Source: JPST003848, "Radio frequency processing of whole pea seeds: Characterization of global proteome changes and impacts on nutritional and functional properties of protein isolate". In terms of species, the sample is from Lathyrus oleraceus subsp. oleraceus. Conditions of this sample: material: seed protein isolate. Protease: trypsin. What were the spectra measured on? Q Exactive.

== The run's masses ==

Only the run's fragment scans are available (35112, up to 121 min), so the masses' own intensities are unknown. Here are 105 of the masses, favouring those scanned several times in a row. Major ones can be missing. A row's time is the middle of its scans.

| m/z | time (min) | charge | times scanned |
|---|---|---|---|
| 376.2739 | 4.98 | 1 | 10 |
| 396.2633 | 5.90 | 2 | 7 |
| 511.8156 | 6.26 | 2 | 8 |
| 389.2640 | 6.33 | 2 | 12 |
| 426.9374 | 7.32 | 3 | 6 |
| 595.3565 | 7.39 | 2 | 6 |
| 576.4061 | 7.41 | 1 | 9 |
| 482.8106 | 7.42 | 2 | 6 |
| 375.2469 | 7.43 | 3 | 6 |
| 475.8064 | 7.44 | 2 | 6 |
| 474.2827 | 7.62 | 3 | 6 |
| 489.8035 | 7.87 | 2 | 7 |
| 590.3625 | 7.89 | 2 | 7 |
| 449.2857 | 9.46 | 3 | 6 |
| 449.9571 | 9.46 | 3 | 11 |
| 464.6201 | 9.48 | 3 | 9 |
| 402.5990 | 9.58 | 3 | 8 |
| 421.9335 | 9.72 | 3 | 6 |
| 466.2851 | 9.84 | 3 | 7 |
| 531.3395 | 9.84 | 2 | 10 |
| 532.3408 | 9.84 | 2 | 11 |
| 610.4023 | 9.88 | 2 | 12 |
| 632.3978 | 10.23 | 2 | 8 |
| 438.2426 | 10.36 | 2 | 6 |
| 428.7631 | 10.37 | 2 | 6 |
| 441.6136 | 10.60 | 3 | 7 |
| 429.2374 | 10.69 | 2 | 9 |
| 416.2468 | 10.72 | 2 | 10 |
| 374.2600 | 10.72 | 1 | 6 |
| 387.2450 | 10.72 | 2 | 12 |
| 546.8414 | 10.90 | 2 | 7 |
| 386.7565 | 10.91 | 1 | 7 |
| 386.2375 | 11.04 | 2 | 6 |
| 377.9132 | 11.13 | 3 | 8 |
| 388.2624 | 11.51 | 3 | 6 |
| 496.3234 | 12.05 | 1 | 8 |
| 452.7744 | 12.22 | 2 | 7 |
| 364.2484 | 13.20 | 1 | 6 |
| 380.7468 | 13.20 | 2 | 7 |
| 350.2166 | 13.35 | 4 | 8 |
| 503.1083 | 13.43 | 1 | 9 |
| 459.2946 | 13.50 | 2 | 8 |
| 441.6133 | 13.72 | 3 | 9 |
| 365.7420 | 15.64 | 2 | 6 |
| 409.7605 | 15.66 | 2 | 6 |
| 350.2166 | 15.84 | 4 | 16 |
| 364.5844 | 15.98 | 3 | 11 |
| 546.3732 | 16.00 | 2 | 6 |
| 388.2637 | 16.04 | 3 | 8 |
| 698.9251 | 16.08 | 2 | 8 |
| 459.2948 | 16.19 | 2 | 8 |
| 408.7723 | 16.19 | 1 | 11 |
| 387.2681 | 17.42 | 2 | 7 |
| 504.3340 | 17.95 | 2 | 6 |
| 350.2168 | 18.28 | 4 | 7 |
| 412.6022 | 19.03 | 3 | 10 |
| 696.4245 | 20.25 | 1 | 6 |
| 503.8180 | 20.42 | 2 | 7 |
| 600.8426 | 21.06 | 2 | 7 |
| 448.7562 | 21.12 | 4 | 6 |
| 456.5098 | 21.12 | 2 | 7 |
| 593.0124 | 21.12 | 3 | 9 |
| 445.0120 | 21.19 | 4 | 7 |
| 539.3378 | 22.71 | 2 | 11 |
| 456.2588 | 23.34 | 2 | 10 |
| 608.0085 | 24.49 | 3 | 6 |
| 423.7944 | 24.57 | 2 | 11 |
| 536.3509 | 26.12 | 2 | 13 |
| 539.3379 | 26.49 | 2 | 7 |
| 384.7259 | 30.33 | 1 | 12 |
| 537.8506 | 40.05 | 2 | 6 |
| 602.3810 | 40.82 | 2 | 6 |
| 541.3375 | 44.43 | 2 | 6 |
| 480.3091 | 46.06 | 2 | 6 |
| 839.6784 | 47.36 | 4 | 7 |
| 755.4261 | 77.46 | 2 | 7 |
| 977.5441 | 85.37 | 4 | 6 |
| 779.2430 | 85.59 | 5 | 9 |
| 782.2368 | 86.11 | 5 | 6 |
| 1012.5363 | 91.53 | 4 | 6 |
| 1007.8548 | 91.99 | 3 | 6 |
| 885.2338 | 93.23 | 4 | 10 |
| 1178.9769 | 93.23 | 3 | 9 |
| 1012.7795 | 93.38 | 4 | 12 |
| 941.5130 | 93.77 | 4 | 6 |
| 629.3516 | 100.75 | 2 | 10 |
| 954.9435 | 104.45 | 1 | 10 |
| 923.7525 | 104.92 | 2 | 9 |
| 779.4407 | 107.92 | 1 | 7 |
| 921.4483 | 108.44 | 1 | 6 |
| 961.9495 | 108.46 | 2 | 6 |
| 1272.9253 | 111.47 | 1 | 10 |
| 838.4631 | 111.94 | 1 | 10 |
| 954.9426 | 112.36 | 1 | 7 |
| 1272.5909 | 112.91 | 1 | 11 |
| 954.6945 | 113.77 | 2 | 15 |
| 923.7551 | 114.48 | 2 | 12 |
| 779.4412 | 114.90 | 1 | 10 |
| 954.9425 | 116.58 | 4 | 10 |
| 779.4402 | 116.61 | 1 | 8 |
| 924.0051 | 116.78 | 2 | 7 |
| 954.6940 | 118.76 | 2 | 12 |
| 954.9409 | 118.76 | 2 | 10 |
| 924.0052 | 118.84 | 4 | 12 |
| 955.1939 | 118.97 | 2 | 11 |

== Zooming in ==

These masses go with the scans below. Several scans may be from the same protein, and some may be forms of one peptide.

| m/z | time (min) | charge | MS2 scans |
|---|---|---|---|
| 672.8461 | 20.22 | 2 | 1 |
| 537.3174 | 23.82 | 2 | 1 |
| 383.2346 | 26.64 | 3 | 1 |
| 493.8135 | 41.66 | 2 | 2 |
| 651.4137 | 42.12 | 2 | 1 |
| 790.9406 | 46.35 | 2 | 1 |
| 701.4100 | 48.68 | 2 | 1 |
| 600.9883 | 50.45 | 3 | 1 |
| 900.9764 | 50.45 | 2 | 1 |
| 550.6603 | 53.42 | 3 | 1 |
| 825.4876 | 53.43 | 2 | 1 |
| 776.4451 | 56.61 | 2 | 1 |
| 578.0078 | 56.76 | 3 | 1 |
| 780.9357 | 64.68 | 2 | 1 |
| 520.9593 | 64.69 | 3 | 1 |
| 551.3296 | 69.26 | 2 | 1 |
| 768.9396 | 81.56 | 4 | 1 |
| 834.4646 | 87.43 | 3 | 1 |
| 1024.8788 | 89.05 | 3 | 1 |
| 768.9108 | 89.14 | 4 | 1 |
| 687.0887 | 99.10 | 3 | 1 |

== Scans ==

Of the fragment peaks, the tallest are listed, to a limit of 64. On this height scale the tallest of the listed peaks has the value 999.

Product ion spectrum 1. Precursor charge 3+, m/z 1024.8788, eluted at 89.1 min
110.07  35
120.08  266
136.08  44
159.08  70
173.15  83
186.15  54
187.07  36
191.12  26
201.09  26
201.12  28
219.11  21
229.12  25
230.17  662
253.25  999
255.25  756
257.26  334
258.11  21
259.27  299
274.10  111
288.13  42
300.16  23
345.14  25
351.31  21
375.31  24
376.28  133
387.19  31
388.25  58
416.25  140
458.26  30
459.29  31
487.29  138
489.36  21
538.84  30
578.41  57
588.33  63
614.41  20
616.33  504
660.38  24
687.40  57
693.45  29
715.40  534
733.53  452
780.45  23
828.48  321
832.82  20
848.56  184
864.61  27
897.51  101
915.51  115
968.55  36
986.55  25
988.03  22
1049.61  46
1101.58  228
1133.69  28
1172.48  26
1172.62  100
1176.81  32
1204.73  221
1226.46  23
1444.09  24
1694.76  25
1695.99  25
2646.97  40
Sequence: [+229.1629]-WAEVLSADAFSAFEDAGLDDK[+229.1629]K[+229.1629] (confidence 0.99)
Fragment matches: 120.08 immonium F; 187.07 int. AD; 191.12 int. AF-CO; 201.09 int. AE; 201.12 int. LS; 219.11 int. AF; 229.12 int. EV; 230.17 whole tag; 258.11 int. ADA; 274.10 int. SAD; 300.16 int. AEV; 345.14 int. SADA; 376.28 y1; 387.19 int. LSAD; 388.25 a1; 416.25 b1; 459.29 a2; 487.29 b2; 538.84 y5++; 588.33 a3; 616.33 b3; 660.38 y8++; 687.40 a4; 715.40 b4; 733.53 y2; 828.48 b5; 848.56 y3; 897.51 b6-H2O; 915.51 b6; 986.55 b7; 1101.58 b8; 1133.69 y6; 1172.62 b9; 1204.73 y7

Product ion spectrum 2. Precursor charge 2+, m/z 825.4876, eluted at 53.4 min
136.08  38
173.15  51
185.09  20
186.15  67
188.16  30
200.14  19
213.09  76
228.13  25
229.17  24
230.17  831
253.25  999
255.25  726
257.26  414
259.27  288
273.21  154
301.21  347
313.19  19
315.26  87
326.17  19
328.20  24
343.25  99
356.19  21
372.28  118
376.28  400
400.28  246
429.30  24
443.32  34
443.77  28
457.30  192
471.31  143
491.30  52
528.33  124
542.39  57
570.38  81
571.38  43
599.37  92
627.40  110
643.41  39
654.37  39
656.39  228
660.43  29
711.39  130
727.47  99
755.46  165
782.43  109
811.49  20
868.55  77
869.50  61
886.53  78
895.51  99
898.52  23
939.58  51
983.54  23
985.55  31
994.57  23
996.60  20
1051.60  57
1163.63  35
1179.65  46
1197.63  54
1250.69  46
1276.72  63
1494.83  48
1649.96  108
Sequence: [+229.1629]-AVAGAGVLAGYDK[+229.1629] (confidence 0.99)
Fragment matches: 136.08 immonium Y; 228.13 int. VAG; 230.17 whole tag; 273.21 a1; 301.21 b1; 372.28 a2; 376.28 y1; 400.28 b2; 443.32 a3; 471.31 b3; 491.30 y2; 528.33 b4; 571.38 a5; 599.37 b5; 654.37 y3; 656.39 b6; 711.39 y4; 727.47 a7; 755.46 b7; 782.43 y5; 868.55 b8; 895.51 y6; 939.58 b9; 994.57 y7; 996.60 b10; 1051.60 y8; 1179.65 y10; 1250.69 y11; 1649.96 prec

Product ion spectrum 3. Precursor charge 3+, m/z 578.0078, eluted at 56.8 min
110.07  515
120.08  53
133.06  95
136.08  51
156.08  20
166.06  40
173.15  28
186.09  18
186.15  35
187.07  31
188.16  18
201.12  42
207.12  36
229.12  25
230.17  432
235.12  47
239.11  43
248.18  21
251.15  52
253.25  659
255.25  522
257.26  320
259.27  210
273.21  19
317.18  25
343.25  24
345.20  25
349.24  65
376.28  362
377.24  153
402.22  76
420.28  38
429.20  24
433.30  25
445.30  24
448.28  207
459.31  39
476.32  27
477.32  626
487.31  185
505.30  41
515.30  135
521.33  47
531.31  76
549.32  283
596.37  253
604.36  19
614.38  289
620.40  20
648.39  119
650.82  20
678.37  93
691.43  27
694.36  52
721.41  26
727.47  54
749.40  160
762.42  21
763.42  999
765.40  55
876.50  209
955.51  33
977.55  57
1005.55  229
Sequence: [+229.1629]-FATVDLELHTK[+229.1629] (confidence 0.99)
Fragment matches: 110.07 immonium H; 120.08 immonium F; 201.12 int. TV; 229.12 int. DL; 230.17 whole tag; 239.11 int. HT; 251.15 int. LH; 349.24 a1; 376.28 y1; 377.24 b1; 420.28 a2; 448.28 b2; 459.31 y2-H2O; 477.32 y2; 521.33 a3; 531.31 b3-H2O; 549.32 b3; 596.37 y3-H2O; 614.38 y3; 620.40 a4; 648.39 b4; 727.47 y4; 763.42 b5; 876.50 b6; 977.55 a7; 1005.55 b7

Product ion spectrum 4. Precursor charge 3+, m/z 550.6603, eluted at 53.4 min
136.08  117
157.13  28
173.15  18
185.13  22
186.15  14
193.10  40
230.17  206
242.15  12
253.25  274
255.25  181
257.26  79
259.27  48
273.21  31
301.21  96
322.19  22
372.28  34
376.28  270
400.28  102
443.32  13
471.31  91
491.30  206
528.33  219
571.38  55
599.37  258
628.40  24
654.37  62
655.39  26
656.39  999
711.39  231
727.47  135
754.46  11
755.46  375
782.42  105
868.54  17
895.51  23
Same neutral mass as scan 2, in a different charge state and at about the same time. Shared peaks include scan 2's b7, b8, y1, y2, y3, y4, y5 and y6.
Sequence: [+229.1629]-AVAGAGVLAGYDK[+229.1629] (confidence 0.99)
Fragment matches: 136.08 immonium Y; 157.13 int. LA-CO; 185.13 int. LA; 230.17 whole tag; 242.15 int. LAG; 273.21 a1; 301.21 b1; 372.28 a2; 376.28 y1; 400.28 b2; 443.32 a3; 471.31 b3; 491.30 y2; 528.33 b4; 571.38 a5; 599.37 b5; 628.40 a6; 654.37 y3; 656.39 b6; 711.39 y4; 727.47 a7; 755.46 b7; 782.42 y5; 868.54 b8; 895.51 y6

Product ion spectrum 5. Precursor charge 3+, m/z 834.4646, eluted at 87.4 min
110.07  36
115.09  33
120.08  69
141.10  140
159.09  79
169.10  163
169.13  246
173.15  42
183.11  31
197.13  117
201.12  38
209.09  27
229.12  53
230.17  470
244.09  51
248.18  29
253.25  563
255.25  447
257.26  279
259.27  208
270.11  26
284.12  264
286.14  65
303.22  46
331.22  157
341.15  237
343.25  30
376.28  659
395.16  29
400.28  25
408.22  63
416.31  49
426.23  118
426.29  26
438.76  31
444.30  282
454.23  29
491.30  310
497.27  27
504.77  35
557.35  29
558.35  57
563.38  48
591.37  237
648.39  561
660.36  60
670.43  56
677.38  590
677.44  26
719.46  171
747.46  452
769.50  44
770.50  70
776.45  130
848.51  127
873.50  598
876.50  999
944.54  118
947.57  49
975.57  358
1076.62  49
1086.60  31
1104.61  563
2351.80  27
Sequence: [+229.1629]-TLFGVEVEPADGLAPVWDK[+229.1629] (confidence 0.99)
Fragment matches: 120.08 immonium F; 141.10 int. PA-CO; 159.09 immonium W; 169.10 int. PA; 169.13 int. PV-CO; 197.13 int. PV; 201.12 int. VE-CO; 229.12 int. VE; 230.17 whole tag; 244.09 int. ADG; 284.12 int. PAD; 286.14 int. GVE; 303.22 a1; 331.22 b1; 341.15 int. PADG; 376.28 y1; 416.31 a2; 426.29 b2-H2O; 444.30 b2; 454.23 int. PADGL; 491.30 y2; 563.38 a3; 591.37 b3; 648.39 b4; 660.36 y3-NH3; 677.38 y3; 719.46 a5; 747.46 b5; 776.45 y4; 848.51 a6; 873.50 y5; 876.50 b6; 944.54 y6; 947.57 a7; 975.57 b7; 1076.62 a8; 1086.60 b8-H2O; 1104.61 b8

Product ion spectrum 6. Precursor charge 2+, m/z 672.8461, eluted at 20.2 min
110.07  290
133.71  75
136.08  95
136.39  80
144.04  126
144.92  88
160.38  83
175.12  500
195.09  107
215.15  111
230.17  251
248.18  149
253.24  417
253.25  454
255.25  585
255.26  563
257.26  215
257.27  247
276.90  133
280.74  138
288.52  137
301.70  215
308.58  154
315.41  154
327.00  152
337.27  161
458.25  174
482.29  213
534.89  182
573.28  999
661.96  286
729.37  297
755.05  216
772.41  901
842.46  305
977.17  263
Sequence: [+229.1629]-NNDPSLYHR (confidence 0.85)
Fragment matches: 110.07 immonium H; 136.08 immonium Y; 175.12 y1; 230.17 whole tag; 458.25 b2; 573.28 b3; 772.41 y6

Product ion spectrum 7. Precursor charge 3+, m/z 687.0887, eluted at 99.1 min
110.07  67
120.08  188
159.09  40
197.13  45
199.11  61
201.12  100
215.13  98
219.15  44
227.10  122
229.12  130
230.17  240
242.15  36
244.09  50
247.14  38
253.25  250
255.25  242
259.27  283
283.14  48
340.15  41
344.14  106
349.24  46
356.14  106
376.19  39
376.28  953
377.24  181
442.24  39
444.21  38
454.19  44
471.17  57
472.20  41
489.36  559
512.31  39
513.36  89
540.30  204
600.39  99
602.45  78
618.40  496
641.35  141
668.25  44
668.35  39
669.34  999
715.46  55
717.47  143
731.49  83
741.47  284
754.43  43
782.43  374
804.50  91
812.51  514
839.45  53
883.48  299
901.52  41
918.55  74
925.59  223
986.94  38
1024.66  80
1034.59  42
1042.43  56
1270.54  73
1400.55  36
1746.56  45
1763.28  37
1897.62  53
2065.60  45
Sequence: [+229.1629]-LGLIDAIVSSEELLK[+229.1629] via the M+1 peak (confidence 0.99)
Fragment matches: 230.17 whole tag; 376.28 y1; 489.36 y2; 513.36 b3; 602.45 y3; 731.49 y4; 741.47 b5; 812.51 b6; 925.59 b7; 1024.66 b8; 1034.59 y7

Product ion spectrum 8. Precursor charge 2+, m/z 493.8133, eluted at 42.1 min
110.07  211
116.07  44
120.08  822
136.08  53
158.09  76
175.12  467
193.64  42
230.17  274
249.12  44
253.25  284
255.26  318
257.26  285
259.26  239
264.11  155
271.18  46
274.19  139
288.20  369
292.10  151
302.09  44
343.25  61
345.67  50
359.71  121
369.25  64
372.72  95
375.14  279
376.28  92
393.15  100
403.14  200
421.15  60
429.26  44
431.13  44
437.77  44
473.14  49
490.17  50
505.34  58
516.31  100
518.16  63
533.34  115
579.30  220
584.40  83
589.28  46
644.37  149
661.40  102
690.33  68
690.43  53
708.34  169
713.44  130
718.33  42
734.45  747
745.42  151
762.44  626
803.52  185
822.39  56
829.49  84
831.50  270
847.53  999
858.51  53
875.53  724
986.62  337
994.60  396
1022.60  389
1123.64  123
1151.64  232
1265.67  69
Sequence: [+229.1629]-LVGVDVR (confidence 0.20); [+229.1629]-LLGAEVR (confidence 0.20); [+229.1629]-LIGAEVR (confidence 0.20)
Fragment matches (best match): 158.09 y1-NH3; 175.12 y1; 230.17 whole tag; 274.19 y2; 343.25 b1; 644.37 y6; 713.44 b5; 986.62 prec

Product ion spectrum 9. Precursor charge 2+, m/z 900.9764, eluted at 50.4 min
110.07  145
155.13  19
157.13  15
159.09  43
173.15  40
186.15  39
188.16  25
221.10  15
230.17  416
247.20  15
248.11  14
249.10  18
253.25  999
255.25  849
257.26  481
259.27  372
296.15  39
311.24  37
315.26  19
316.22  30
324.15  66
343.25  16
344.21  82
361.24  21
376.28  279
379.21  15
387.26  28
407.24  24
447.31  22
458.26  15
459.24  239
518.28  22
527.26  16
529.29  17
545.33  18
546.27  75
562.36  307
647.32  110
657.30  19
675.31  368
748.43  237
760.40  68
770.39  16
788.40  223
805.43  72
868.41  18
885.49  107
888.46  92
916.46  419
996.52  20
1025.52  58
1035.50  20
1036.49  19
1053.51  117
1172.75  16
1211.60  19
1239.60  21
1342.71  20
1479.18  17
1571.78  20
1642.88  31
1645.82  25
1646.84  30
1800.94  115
Sequence: [+229.1629]-NDSELQHWWK[+229.1629] (confidence 0.99)
Fragment matches: 110.07 immonium H; 159.09 immonium W; 230.17 whole tag; 316.22 a1; 344.21 b1; 376.28 y1; 379.21 int. LQH; 459.24 b2; 518.28 a3; 527.26 b7++; 545.33 y2-NH3; 546.27 b3; 562.36 y2; 647.32 a4; 657.30 b4-H2O; 675.31 b4; 748.43 y3; 760.40 a5; 770.39 b5-H2O; 788.40 b5; 885.49 y4; 888.46 a6; 916.46 b6; 996.52 y5-NH3; 1025.52 a7; 1035.50 b7-H2O; 1036.49 b7-NH3; 1053.51 b7; 1211.60 a8; 1239.60 b8; 1342.71 y8; 1800.94 prec

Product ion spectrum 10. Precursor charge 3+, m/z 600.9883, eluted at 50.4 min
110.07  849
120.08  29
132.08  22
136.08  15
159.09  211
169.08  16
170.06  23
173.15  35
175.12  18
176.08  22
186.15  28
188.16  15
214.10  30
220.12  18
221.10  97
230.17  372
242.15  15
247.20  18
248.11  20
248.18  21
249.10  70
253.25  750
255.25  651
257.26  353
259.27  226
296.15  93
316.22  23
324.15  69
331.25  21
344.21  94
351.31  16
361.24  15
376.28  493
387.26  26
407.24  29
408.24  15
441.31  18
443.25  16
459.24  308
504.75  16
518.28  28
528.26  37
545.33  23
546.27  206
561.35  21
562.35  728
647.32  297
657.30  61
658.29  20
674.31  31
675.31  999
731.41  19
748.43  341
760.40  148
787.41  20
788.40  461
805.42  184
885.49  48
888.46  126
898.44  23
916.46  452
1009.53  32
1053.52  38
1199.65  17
The same neutral mass as scan 9, at another charge and at about the same time. Shared peaks include that scan's b4, b5, b6, b7, y1, y2, y3 and y4.
Sequence: [+229.1629]-NDSELQHWWK[+229.1629] (confidence 0.99)
Fragment matches: 110.07 immonium H; 159.09 immonium W; 230.17 whole tag; 242.15 int. LQ; 296.15 int. HW-CO; 316.22 a1; 324.15 int. HW; 344.21 b1; 376.28 y1; 443.25 y4++; 459.24 b2; 518.28 a3; 528.26 b3-H2O; 545.33 y2-NH3; 546.27 b3; 562.35 y2; 647.32 a4; 657.30 b4-H2O; 658.29 b4-NH3; 675.31 b4; 731.41 y3-NH3; 748.43 y3; 760.40 a5; 788.40 b5; 885.49 y4; 888.46 a6; 898.44 b6-H2O; 916.46 b6; 1053.52 b7

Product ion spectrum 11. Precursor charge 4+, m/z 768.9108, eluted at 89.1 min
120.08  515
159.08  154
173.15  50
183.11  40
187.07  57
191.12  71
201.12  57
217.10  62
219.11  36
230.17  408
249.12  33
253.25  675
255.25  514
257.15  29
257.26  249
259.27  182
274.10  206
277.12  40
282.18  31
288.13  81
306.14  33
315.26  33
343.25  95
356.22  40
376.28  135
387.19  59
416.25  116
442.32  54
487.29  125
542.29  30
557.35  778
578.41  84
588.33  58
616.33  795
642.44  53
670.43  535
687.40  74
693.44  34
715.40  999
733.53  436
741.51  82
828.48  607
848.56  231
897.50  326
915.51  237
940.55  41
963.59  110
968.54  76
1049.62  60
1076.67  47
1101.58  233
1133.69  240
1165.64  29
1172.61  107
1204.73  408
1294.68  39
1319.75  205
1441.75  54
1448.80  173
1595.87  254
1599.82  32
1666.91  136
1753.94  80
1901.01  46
The same neutral mass as scan 1, at another charge and at about the same time. Recurring here: scan 1's b6, b8, b9, y1, y2, y3, y6 and y7.
Sequence: [+229.1629]-WAEVLSADAFSAFEDAGLDDK[+229.1629]K[+229.1629] (confidence 0.99)
Fragment matches: 120.08 immonium F; 159.08 int. SA; 183.11 int. LS-H2O; 187.07 int. AD; 191.12 int. AF-CO; 201.12 int. LS; 219.11 int. AF; 230.17 whole tag; 249.12 int. FE-CO; 274.10 int. SAD; 277.12 int. FE; 288.13 int. AFS-H2O; 306.14 int. AFS; 376.28 y1; 387.19 int. LSAD; 416.25 b1; 487.29 b2; 588.33 a3; 616.33 b3; 687.40 a4; 715.40 b4; 733.53 y2; 828.48 b5; 848.56 y3; 897.50 b6-H2O; 915.51 b6; 963.59 y4; 968.54 b7-H2O; 1076.67 y5; 1101.58 b8; 1133.69 y6; 1172.61 b9; 1204.73 y7; 1319.75 y8; 1448.80 y9; 1595.87 y10; 1666.91 y11; 1753.94 y12; 1901.01 y13

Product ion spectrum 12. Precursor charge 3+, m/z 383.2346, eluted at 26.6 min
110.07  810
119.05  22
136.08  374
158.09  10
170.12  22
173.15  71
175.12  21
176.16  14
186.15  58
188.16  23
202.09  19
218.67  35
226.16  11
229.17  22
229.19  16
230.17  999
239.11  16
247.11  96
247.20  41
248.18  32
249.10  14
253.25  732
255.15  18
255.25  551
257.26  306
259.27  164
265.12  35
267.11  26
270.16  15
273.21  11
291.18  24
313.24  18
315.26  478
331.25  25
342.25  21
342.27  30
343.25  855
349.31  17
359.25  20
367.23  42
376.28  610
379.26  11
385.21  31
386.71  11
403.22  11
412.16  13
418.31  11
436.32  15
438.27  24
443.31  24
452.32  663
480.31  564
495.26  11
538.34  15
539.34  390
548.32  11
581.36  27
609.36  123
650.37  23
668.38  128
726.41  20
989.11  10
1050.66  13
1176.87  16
Sequence: no peptide assigned

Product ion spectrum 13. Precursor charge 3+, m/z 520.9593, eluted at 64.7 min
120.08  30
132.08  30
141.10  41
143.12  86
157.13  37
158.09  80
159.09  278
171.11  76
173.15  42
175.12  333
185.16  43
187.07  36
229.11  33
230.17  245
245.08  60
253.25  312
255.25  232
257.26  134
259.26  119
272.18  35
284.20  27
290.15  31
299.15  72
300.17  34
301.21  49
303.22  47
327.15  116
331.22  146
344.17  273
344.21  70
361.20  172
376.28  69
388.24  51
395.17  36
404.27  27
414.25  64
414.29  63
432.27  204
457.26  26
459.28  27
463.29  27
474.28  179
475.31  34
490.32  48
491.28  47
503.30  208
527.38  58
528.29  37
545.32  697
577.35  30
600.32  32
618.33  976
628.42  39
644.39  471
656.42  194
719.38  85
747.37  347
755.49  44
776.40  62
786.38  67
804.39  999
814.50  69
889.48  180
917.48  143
Sequence: [+229.1629]-TTADEGLVALWR (confidence 0.99)
Fragment matches: 143.12 int. GL-CO; 158.09 y1-NH3; 159.09 immonium W; 171.11 int. GL; 175.12 y1; 187.07 int. AD; 230.17 whole tag; 245.08 int. DE; 272.18 int. LW-CO; 284.20 int. LVA; 300.17 int. LW; 303.22 a1; 331.22 b1; 344.17 y2-NH3; 361.20 y2; 404.27 a2; 414.25 b2-H2O; 432.27 b2; 457.26 y3-NH3; 474.28 y3; 475.31 a3; 503.30 b3; 528.29 y4-NH3; 545.32 y4; 600.32 b4-H2O; 618.33 b4; 644.39 y5; 719.38 a5; 747.37 b5; 776.40 a6; 786.38 b6-H2O; 804.39 b6; 814.50 y7; 889.48 a7; 917.48 b7
Probable co-eluting peptide: [+229.1629]-ALLEVVESGGK[+229.1629] (3+, m/z 520.65): 376.28 y1; 414.29 b2; 490.32 y3; 527.38 b3; 577.35 y4; 656.42 b4; 755.49 b5

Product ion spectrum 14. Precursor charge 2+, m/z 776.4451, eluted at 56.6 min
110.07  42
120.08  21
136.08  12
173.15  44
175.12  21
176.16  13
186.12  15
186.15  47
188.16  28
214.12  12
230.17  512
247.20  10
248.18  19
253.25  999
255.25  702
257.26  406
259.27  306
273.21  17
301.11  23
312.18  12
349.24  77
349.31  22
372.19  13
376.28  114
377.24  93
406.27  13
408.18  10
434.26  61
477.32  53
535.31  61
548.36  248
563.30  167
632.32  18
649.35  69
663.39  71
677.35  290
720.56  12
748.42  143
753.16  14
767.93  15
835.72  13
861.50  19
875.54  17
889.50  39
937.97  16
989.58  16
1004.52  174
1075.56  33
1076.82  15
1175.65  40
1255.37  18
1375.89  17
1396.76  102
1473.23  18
Sequence: [+229.1629]-FGENVLDATK[+229.1629] (confidence 0.99)
Fragment matches: 120.08 immonium F; 230.17 whole tag; 301.11 int. GEN; 349.24 a1; 376.28 y1; 377.24 b1; 406.27 a2; 434.26 b2; 477.32 y2; 535.31 a3; 548.36 y3; 563.30 b3; 649.35 a4; 663.39 y4; 677.35 b4; 767.93 prec-NH3++; 861.50 a6; 875.54 y6; 889.50 b6; 989.58 y7; 1004.52 b7; 1075.56 b8; 1175.65 y9

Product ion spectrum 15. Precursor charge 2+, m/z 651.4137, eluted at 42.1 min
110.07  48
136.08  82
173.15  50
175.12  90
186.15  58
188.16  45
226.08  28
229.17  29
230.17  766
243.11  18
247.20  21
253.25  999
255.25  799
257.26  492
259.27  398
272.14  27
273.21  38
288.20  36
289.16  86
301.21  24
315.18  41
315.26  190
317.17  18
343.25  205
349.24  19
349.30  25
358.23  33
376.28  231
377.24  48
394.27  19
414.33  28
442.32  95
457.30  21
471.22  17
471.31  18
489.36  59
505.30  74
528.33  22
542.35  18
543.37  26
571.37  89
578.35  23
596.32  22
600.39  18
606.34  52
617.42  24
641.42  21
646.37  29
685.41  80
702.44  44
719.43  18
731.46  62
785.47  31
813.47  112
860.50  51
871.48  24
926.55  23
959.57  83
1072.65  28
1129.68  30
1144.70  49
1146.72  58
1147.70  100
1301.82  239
Sequence: [+229.1629]-IVENQIK[+229.1629] (confidence 0.99)
Fragment matches: 230.17 whole tag; 315.26 a1; 343.25 b1; 376.28 y1; 414.33 a2; 442.32 b2; 471.22 int. VENQ; 489.36 y2; 543.37 a3; 571.37 b3; 600.39 y3-NH3; 617.42 y3; 685.41 b4; 731.46 y4; 785.47 a5; 813.47 b5; 860.50 y5; 926.55 b6; 959.57 y6; 1301.82 prec

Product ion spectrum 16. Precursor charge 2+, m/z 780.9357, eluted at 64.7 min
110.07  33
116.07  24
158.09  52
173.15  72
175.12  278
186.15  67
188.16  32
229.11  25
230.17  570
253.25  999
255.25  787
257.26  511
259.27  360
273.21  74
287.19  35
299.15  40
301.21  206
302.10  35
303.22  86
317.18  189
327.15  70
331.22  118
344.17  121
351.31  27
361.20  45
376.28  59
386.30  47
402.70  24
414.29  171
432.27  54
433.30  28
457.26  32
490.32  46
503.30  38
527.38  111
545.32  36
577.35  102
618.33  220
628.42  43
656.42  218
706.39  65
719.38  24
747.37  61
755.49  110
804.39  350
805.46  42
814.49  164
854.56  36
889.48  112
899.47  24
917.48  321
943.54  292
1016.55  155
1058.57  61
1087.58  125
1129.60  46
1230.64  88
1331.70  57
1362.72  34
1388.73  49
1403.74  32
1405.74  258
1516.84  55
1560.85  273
Same neutral mass as scan 13, at another charge and at about the same time. The peaks in common include scan 13's b4, b5, b6, b7, y1, y2, y4 and y7.
Sequence: [+229.1629]-TTADEGLVALWR (confidence 0.99)
Fragment matches: 158.09 y1-NH3; 175.12 y1; 230.17 whole tag; 302.10 int. DEG; 303.22 a1; 331.22 b1; 344.17 y2-NH3; 361.20 y2; 432.27 b2; 457.26 y3-NH3; 503.30 b3; 545.32 y4; 618.33 b4; 719.38 a5; 747.37 b5; 804.39 b6; 814.49 y7; 889.48 a7; 899.47 b7-H2O; 917.48 b7; 943.54 y8; 1016.55 b8; 1058.57 y9; 1087.58 b9; 1129.60 y10; 1230.64 y11
Probable co-eluting peptide: [+229.1629]-ALLEVVESGGK[+229.1629] (2+, m/z 780.48): 376.28 y1; 414.29 b2; 433.30 y2; 490.32 y3; 527.38 b3; 577.35 y4; 656.42 b4; 706.39 y5; 755.49 b5; 805.46 y6; 854.56 b6

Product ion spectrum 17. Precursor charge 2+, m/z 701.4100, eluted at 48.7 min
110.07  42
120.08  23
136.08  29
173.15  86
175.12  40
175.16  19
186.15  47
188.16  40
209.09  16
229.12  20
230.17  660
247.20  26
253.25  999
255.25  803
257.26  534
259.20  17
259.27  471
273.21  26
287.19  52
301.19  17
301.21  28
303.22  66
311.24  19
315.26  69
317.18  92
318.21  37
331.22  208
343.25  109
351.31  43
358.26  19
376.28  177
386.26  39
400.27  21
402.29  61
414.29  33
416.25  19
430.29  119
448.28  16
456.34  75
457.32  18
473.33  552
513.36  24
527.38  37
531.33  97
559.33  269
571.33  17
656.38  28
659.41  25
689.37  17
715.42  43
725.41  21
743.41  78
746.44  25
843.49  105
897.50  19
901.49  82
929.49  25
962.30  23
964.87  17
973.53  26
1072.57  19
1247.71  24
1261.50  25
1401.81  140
Sequence: [+229.1629]-TVEPSWPK[+229.1629] (confidence 0.99)
Fragment matches: 230.17 whole tag; 303.22 a1; 331.22 b1; 358.26 y1-H2O; 376.28 y1; 402.29 a2; 430.29 b2; 473.33 y2; 531.33 a3; 559.33 b3; 656.38 b4; 659.41 y3; 715.42 a5; 725.41 b5-H2O; 743.41 b5; 746.44 y4; 843.49 y5; 929.49 b6; 1401.81 prec

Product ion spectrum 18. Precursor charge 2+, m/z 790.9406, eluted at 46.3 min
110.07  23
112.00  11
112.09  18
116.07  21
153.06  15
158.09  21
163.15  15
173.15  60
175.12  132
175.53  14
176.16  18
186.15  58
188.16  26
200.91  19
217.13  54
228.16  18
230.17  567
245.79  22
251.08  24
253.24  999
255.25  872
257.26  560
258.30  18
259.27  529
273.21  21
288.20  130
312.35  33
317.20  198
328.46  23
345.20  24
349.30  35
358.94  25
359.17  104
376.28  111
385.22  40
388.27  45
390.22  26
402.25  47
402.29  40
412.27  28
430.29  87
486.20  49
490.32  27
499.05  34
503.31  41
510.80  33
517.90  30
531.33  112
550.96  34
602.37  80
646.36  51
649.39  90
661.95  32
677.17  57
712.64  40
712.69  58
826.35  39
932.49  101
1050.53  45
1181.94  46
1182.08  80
Sequence: [+229.1629]-SLTATNDSWK[+229.1629] (confidence 0.90)
Fragment matches: 230.17 whole tag; 317.20 b1; 376.28 y1; 402.29 a2; 412.27 b2-H2O; 430.29 b2; 531.33 b3; 602.37 b4; 649.39 y3; 932.49 b7

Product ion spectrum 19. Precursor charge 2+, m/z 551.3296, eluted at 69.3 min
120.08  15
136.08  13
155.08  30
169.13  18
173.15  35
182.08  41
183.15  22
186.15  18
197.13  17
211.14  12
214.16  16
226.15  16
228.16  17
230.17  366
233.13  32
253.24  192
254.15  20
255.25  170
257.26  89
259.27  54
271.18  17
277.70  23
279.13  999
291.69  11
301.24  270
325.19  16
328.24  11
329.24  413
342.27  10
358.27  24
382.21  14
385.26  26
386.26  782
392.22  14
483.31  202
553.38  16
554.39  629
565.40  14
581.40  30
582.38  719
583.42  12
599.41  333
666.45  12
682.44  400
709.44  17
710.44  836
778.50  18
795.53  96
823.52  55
Sequence: [+229.1629]-VGPVQLPY (confidence 0.99)
Fragment matches: 136.08 immonium Y; 155.08 int. GP; 169.13 int. PV-CO; 182.08 y1; 183.15 int. LP-CO; 197.13 int. PV; 211.14 int. LP; 230.17 whole tag; 254.15 int. GPV; 279.13 y2; 301.24 a1; 325.19 int. PVQ; 329.24 b1; 358.27 a2; 382.21 int. GPVQ; 386.26 b2; 392.22 y3; 483.31 b3; 554.39 a4; 582.38 b4; 682.44 a5; 710.44 b5; 795.53 a6; 823.52 b6

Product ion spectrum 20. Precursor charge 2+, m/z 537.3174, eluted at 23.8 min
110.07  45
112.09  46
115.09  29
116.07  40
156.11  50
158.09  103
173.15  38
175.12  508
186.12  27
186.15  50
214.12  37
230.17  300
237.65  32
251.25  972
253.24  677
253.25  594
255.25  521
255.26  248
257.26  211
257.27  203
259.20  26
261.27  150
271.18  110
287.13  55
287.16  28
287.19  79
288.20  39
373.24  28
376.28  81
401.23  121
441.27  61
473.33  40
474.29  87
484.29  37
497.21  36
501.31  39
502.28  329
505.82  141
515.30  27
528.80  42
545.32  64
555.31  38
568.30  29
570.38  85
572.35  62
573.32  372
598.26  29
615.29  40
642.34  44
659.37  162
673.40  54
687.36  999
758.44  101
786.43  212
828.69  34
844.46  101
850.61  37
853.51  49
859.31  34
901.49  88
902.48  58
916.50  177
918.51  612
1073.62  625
Sequence: [+229.1629]-GNTANVIR (confidence 0.99)
Fragment matches: 112.09 immonium R-NH3; 158.09 y1-NH3; 175.12 y1; 230.17 whole tag; 259.20 a1; 271.18 y2-NH3; 287.13 int. NTA; 287.19 b1; 288.20 y2; 373.24 a2; 401.23 b2; 474.29 a3; 484.29 y4-NH3; 501.31 y4; 502.28 b3; 528.80 prec-NH3++; 545.32 a4; 555.31 b4-H2O; 572.35 y5; 573.32 b4; 659.37 a5; 673.40 y6; 687.36 b5; 758.44 a6; 786.43 b6; 1073.62 prec

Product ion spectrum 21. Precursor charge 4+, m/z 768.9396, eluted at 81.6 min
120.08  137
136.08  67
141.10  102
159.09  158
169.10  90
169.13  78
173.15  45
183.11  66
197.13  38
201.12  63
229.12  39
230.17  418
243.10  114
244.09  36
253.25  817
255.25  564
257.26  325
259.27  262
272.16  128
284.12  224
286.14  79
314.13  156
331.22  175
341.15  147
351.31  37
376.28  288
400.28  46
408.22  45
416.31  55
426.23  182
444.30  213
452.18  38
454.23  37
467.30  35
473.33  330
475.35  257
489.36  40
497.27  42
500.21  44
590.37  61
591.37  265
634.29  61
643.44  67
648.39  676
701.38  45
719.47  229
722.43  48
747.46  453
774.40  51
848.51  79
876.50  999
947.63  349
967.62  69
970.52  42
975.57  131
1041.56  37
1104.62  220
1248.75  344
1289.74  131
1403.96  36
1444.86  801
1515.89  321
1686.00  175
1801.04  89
Relative to scan 5, the neutral mass is about 571.36 Da heavier. The peaks in common include that scan's b2, b3, b4, b5, b6, b7, b8 and y1. Moved by the same mass: scan 5's y3 to 1248.75 (y6 here), y5 to 1444.86 (y8 here), y6 to 1515.89 (y9 here).
Sequence: [+229.1629]-TLFGVEVEPADGLAPVWDK[+229.1629]DVK[+229.1629] (confidence 0.99)
Fragment matches: 120.08 immonium F; 141.10 int. PA-CO; 159.09 immonium W; 169.10 int. PA; 169.13 int. PV-CO; 197.13 int. PV; 201.12 int. VE-CO; 229.12 int. VE; 230.17 whole tag; 244.09 int. ADG; 284.12 int. PAD; 286.14 int. GVE; 331.22 b1; 341.15 int. PADG; 376.28 y1; 416.31 a2; 444.30 b2; 454.23 int. PADGL; 475.35 y2; 590.37 y3; 591.37 b3; 648.39 b4; 719.47 a5; 747.46 b5; 774.40 int. WDK[+229.1629]D; 848.51 a6; 876.50 b6; 947.63 y4; 970.52 int. PVWDK[+229.1629]D; 975.57 b7; 1104.62 b8; 1248.75 y6; 1444.86 y8; 1515.89 y9; 1686.00 y11; 1801.04 y12

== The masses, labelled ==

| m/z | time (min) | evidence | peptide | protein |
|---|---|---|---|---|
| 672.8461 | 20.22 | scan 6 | [+229.1629]-NNDPSLYHR | LOX1.2 |
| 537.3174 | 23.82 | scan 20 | [+229.1629]-GNTANVIR | ADP/ATP translocase (A0A9D5AIV8) |
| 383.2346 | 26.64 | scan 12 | unassigned | - |
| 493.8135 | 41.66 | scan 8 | [+229.1629]-LVGVDVR (only a guess) | - |
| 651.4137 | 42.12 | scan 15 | [+229.1629]-IVENQIK[+229.1629] | oligopeptidase A (A0A9D5BCB2) |
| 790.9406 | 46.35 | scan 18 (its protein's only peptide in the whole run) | [+229.1629]-SLTATNDSWK[+229.1629] | Protein LURP-one-related 15 (A0A9D5A5K7) (rests on one peptide) |
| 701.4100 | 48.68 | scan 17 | [+229.1629]-TVEPSWPK[+229.1629] | oligopeptidase A (A0A9D5BCB2) |
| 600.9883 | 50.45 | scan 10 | [+229.1629]-NDSELQHWWK[+229.1629] | LOX1.2 |
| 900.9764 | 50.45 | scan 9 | [+229.1629]-NDSELQHWWK[+229.1629] | LOX1.2 |
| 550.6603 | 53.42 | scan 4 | [+229.1629]-AVAGAGVLAGYDK[+229.1629] | ADP/ATP translocase (A0A9D5AIV8) |
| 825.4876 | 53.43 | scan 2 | [+229.1629]-AVAGAGVLAGYDK[+229.1629] | ADP/ATP translocase (A0A9D5AIV8) |
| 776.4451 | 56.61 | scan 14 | [+229.1629]-FGENVLDATK[+229.1629] | oligopeptidase A (A0A9D5BCB2) |
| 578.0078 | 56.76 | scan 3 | [+229.1629]-FATVDLELHTK[+229.1629] | oligopeptidase A (A0A9D5BCB2) |
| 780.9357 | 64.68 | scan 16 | [+229.1629]-TTADEGLVALWR | ADP/ATP translocase (A0A9D5AIV8) |
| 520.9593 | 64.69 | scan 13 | [+229.1629]-TTADEGLVALWR | ADP/ATP translocase (A0A9D5AIV8) |
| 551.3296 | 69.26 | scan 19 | [+229.1629]-VGPVQLPY | LOX1.2 |
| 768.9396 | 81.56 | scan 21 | [+229.1629]-TLFGVEVEPADGLAPVWDK[+229.1629]DVK[+229.1629] | oligopeptidase A (A0A9D5BCB2) |
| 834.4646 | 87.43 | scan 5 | [+229.1629]-TLFGVEVEPADGLAPVWDK[+229.1629] | oligopeptidase A (A0A9D5BCB2) |
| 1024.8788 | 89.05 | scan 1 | [+229.1629]-WAEVLSADAFSAFEDAGLDDK[+229.1629]K[+229.1629] | oligopeptidase A (A0A9D5BCB2) |
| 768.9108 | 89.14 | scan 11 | [+229.1629]-WAEVLSADAFSAFEDAGLDDK[+229.1629]K[+229.1629] | oligopeptidase A (A0A9D5BCB2) |
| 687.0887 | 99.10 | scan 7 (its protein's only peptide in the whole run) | [+229.1629]-LGLIDAIVSSEELLK[+229.1629] via the M+1 peak | Altered inheritance of mitochondria protein 1 (A0A9D5BC66) (rests on one peptide) |

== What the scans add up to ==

- Scans 1, 3, 5, 11, 14, 15, 17 and 21: 7 peptides of oligopeptidase A (KIW84_023900, A0A9D5BCB2). These scans cover residues 137-144, 222-228, 259-268, 468-489, 655-665 and 717-738 of its 787 residues.
- Scans 2, 4, 13, 16 and 20: 3 peptides of ADP/ATP translocase (KIW84_055775, A0A9D5AIV8). These scans cover residues 134-153 and 353-365 of its 380 residues.
- Scans 6, 9, 10 and 19: 3 peptides of Seed linoleate 9S-lipoxygenase-2 (LOX1.2, P14856). These scans cover residues 667-676 and 826-842 of its 864 residues.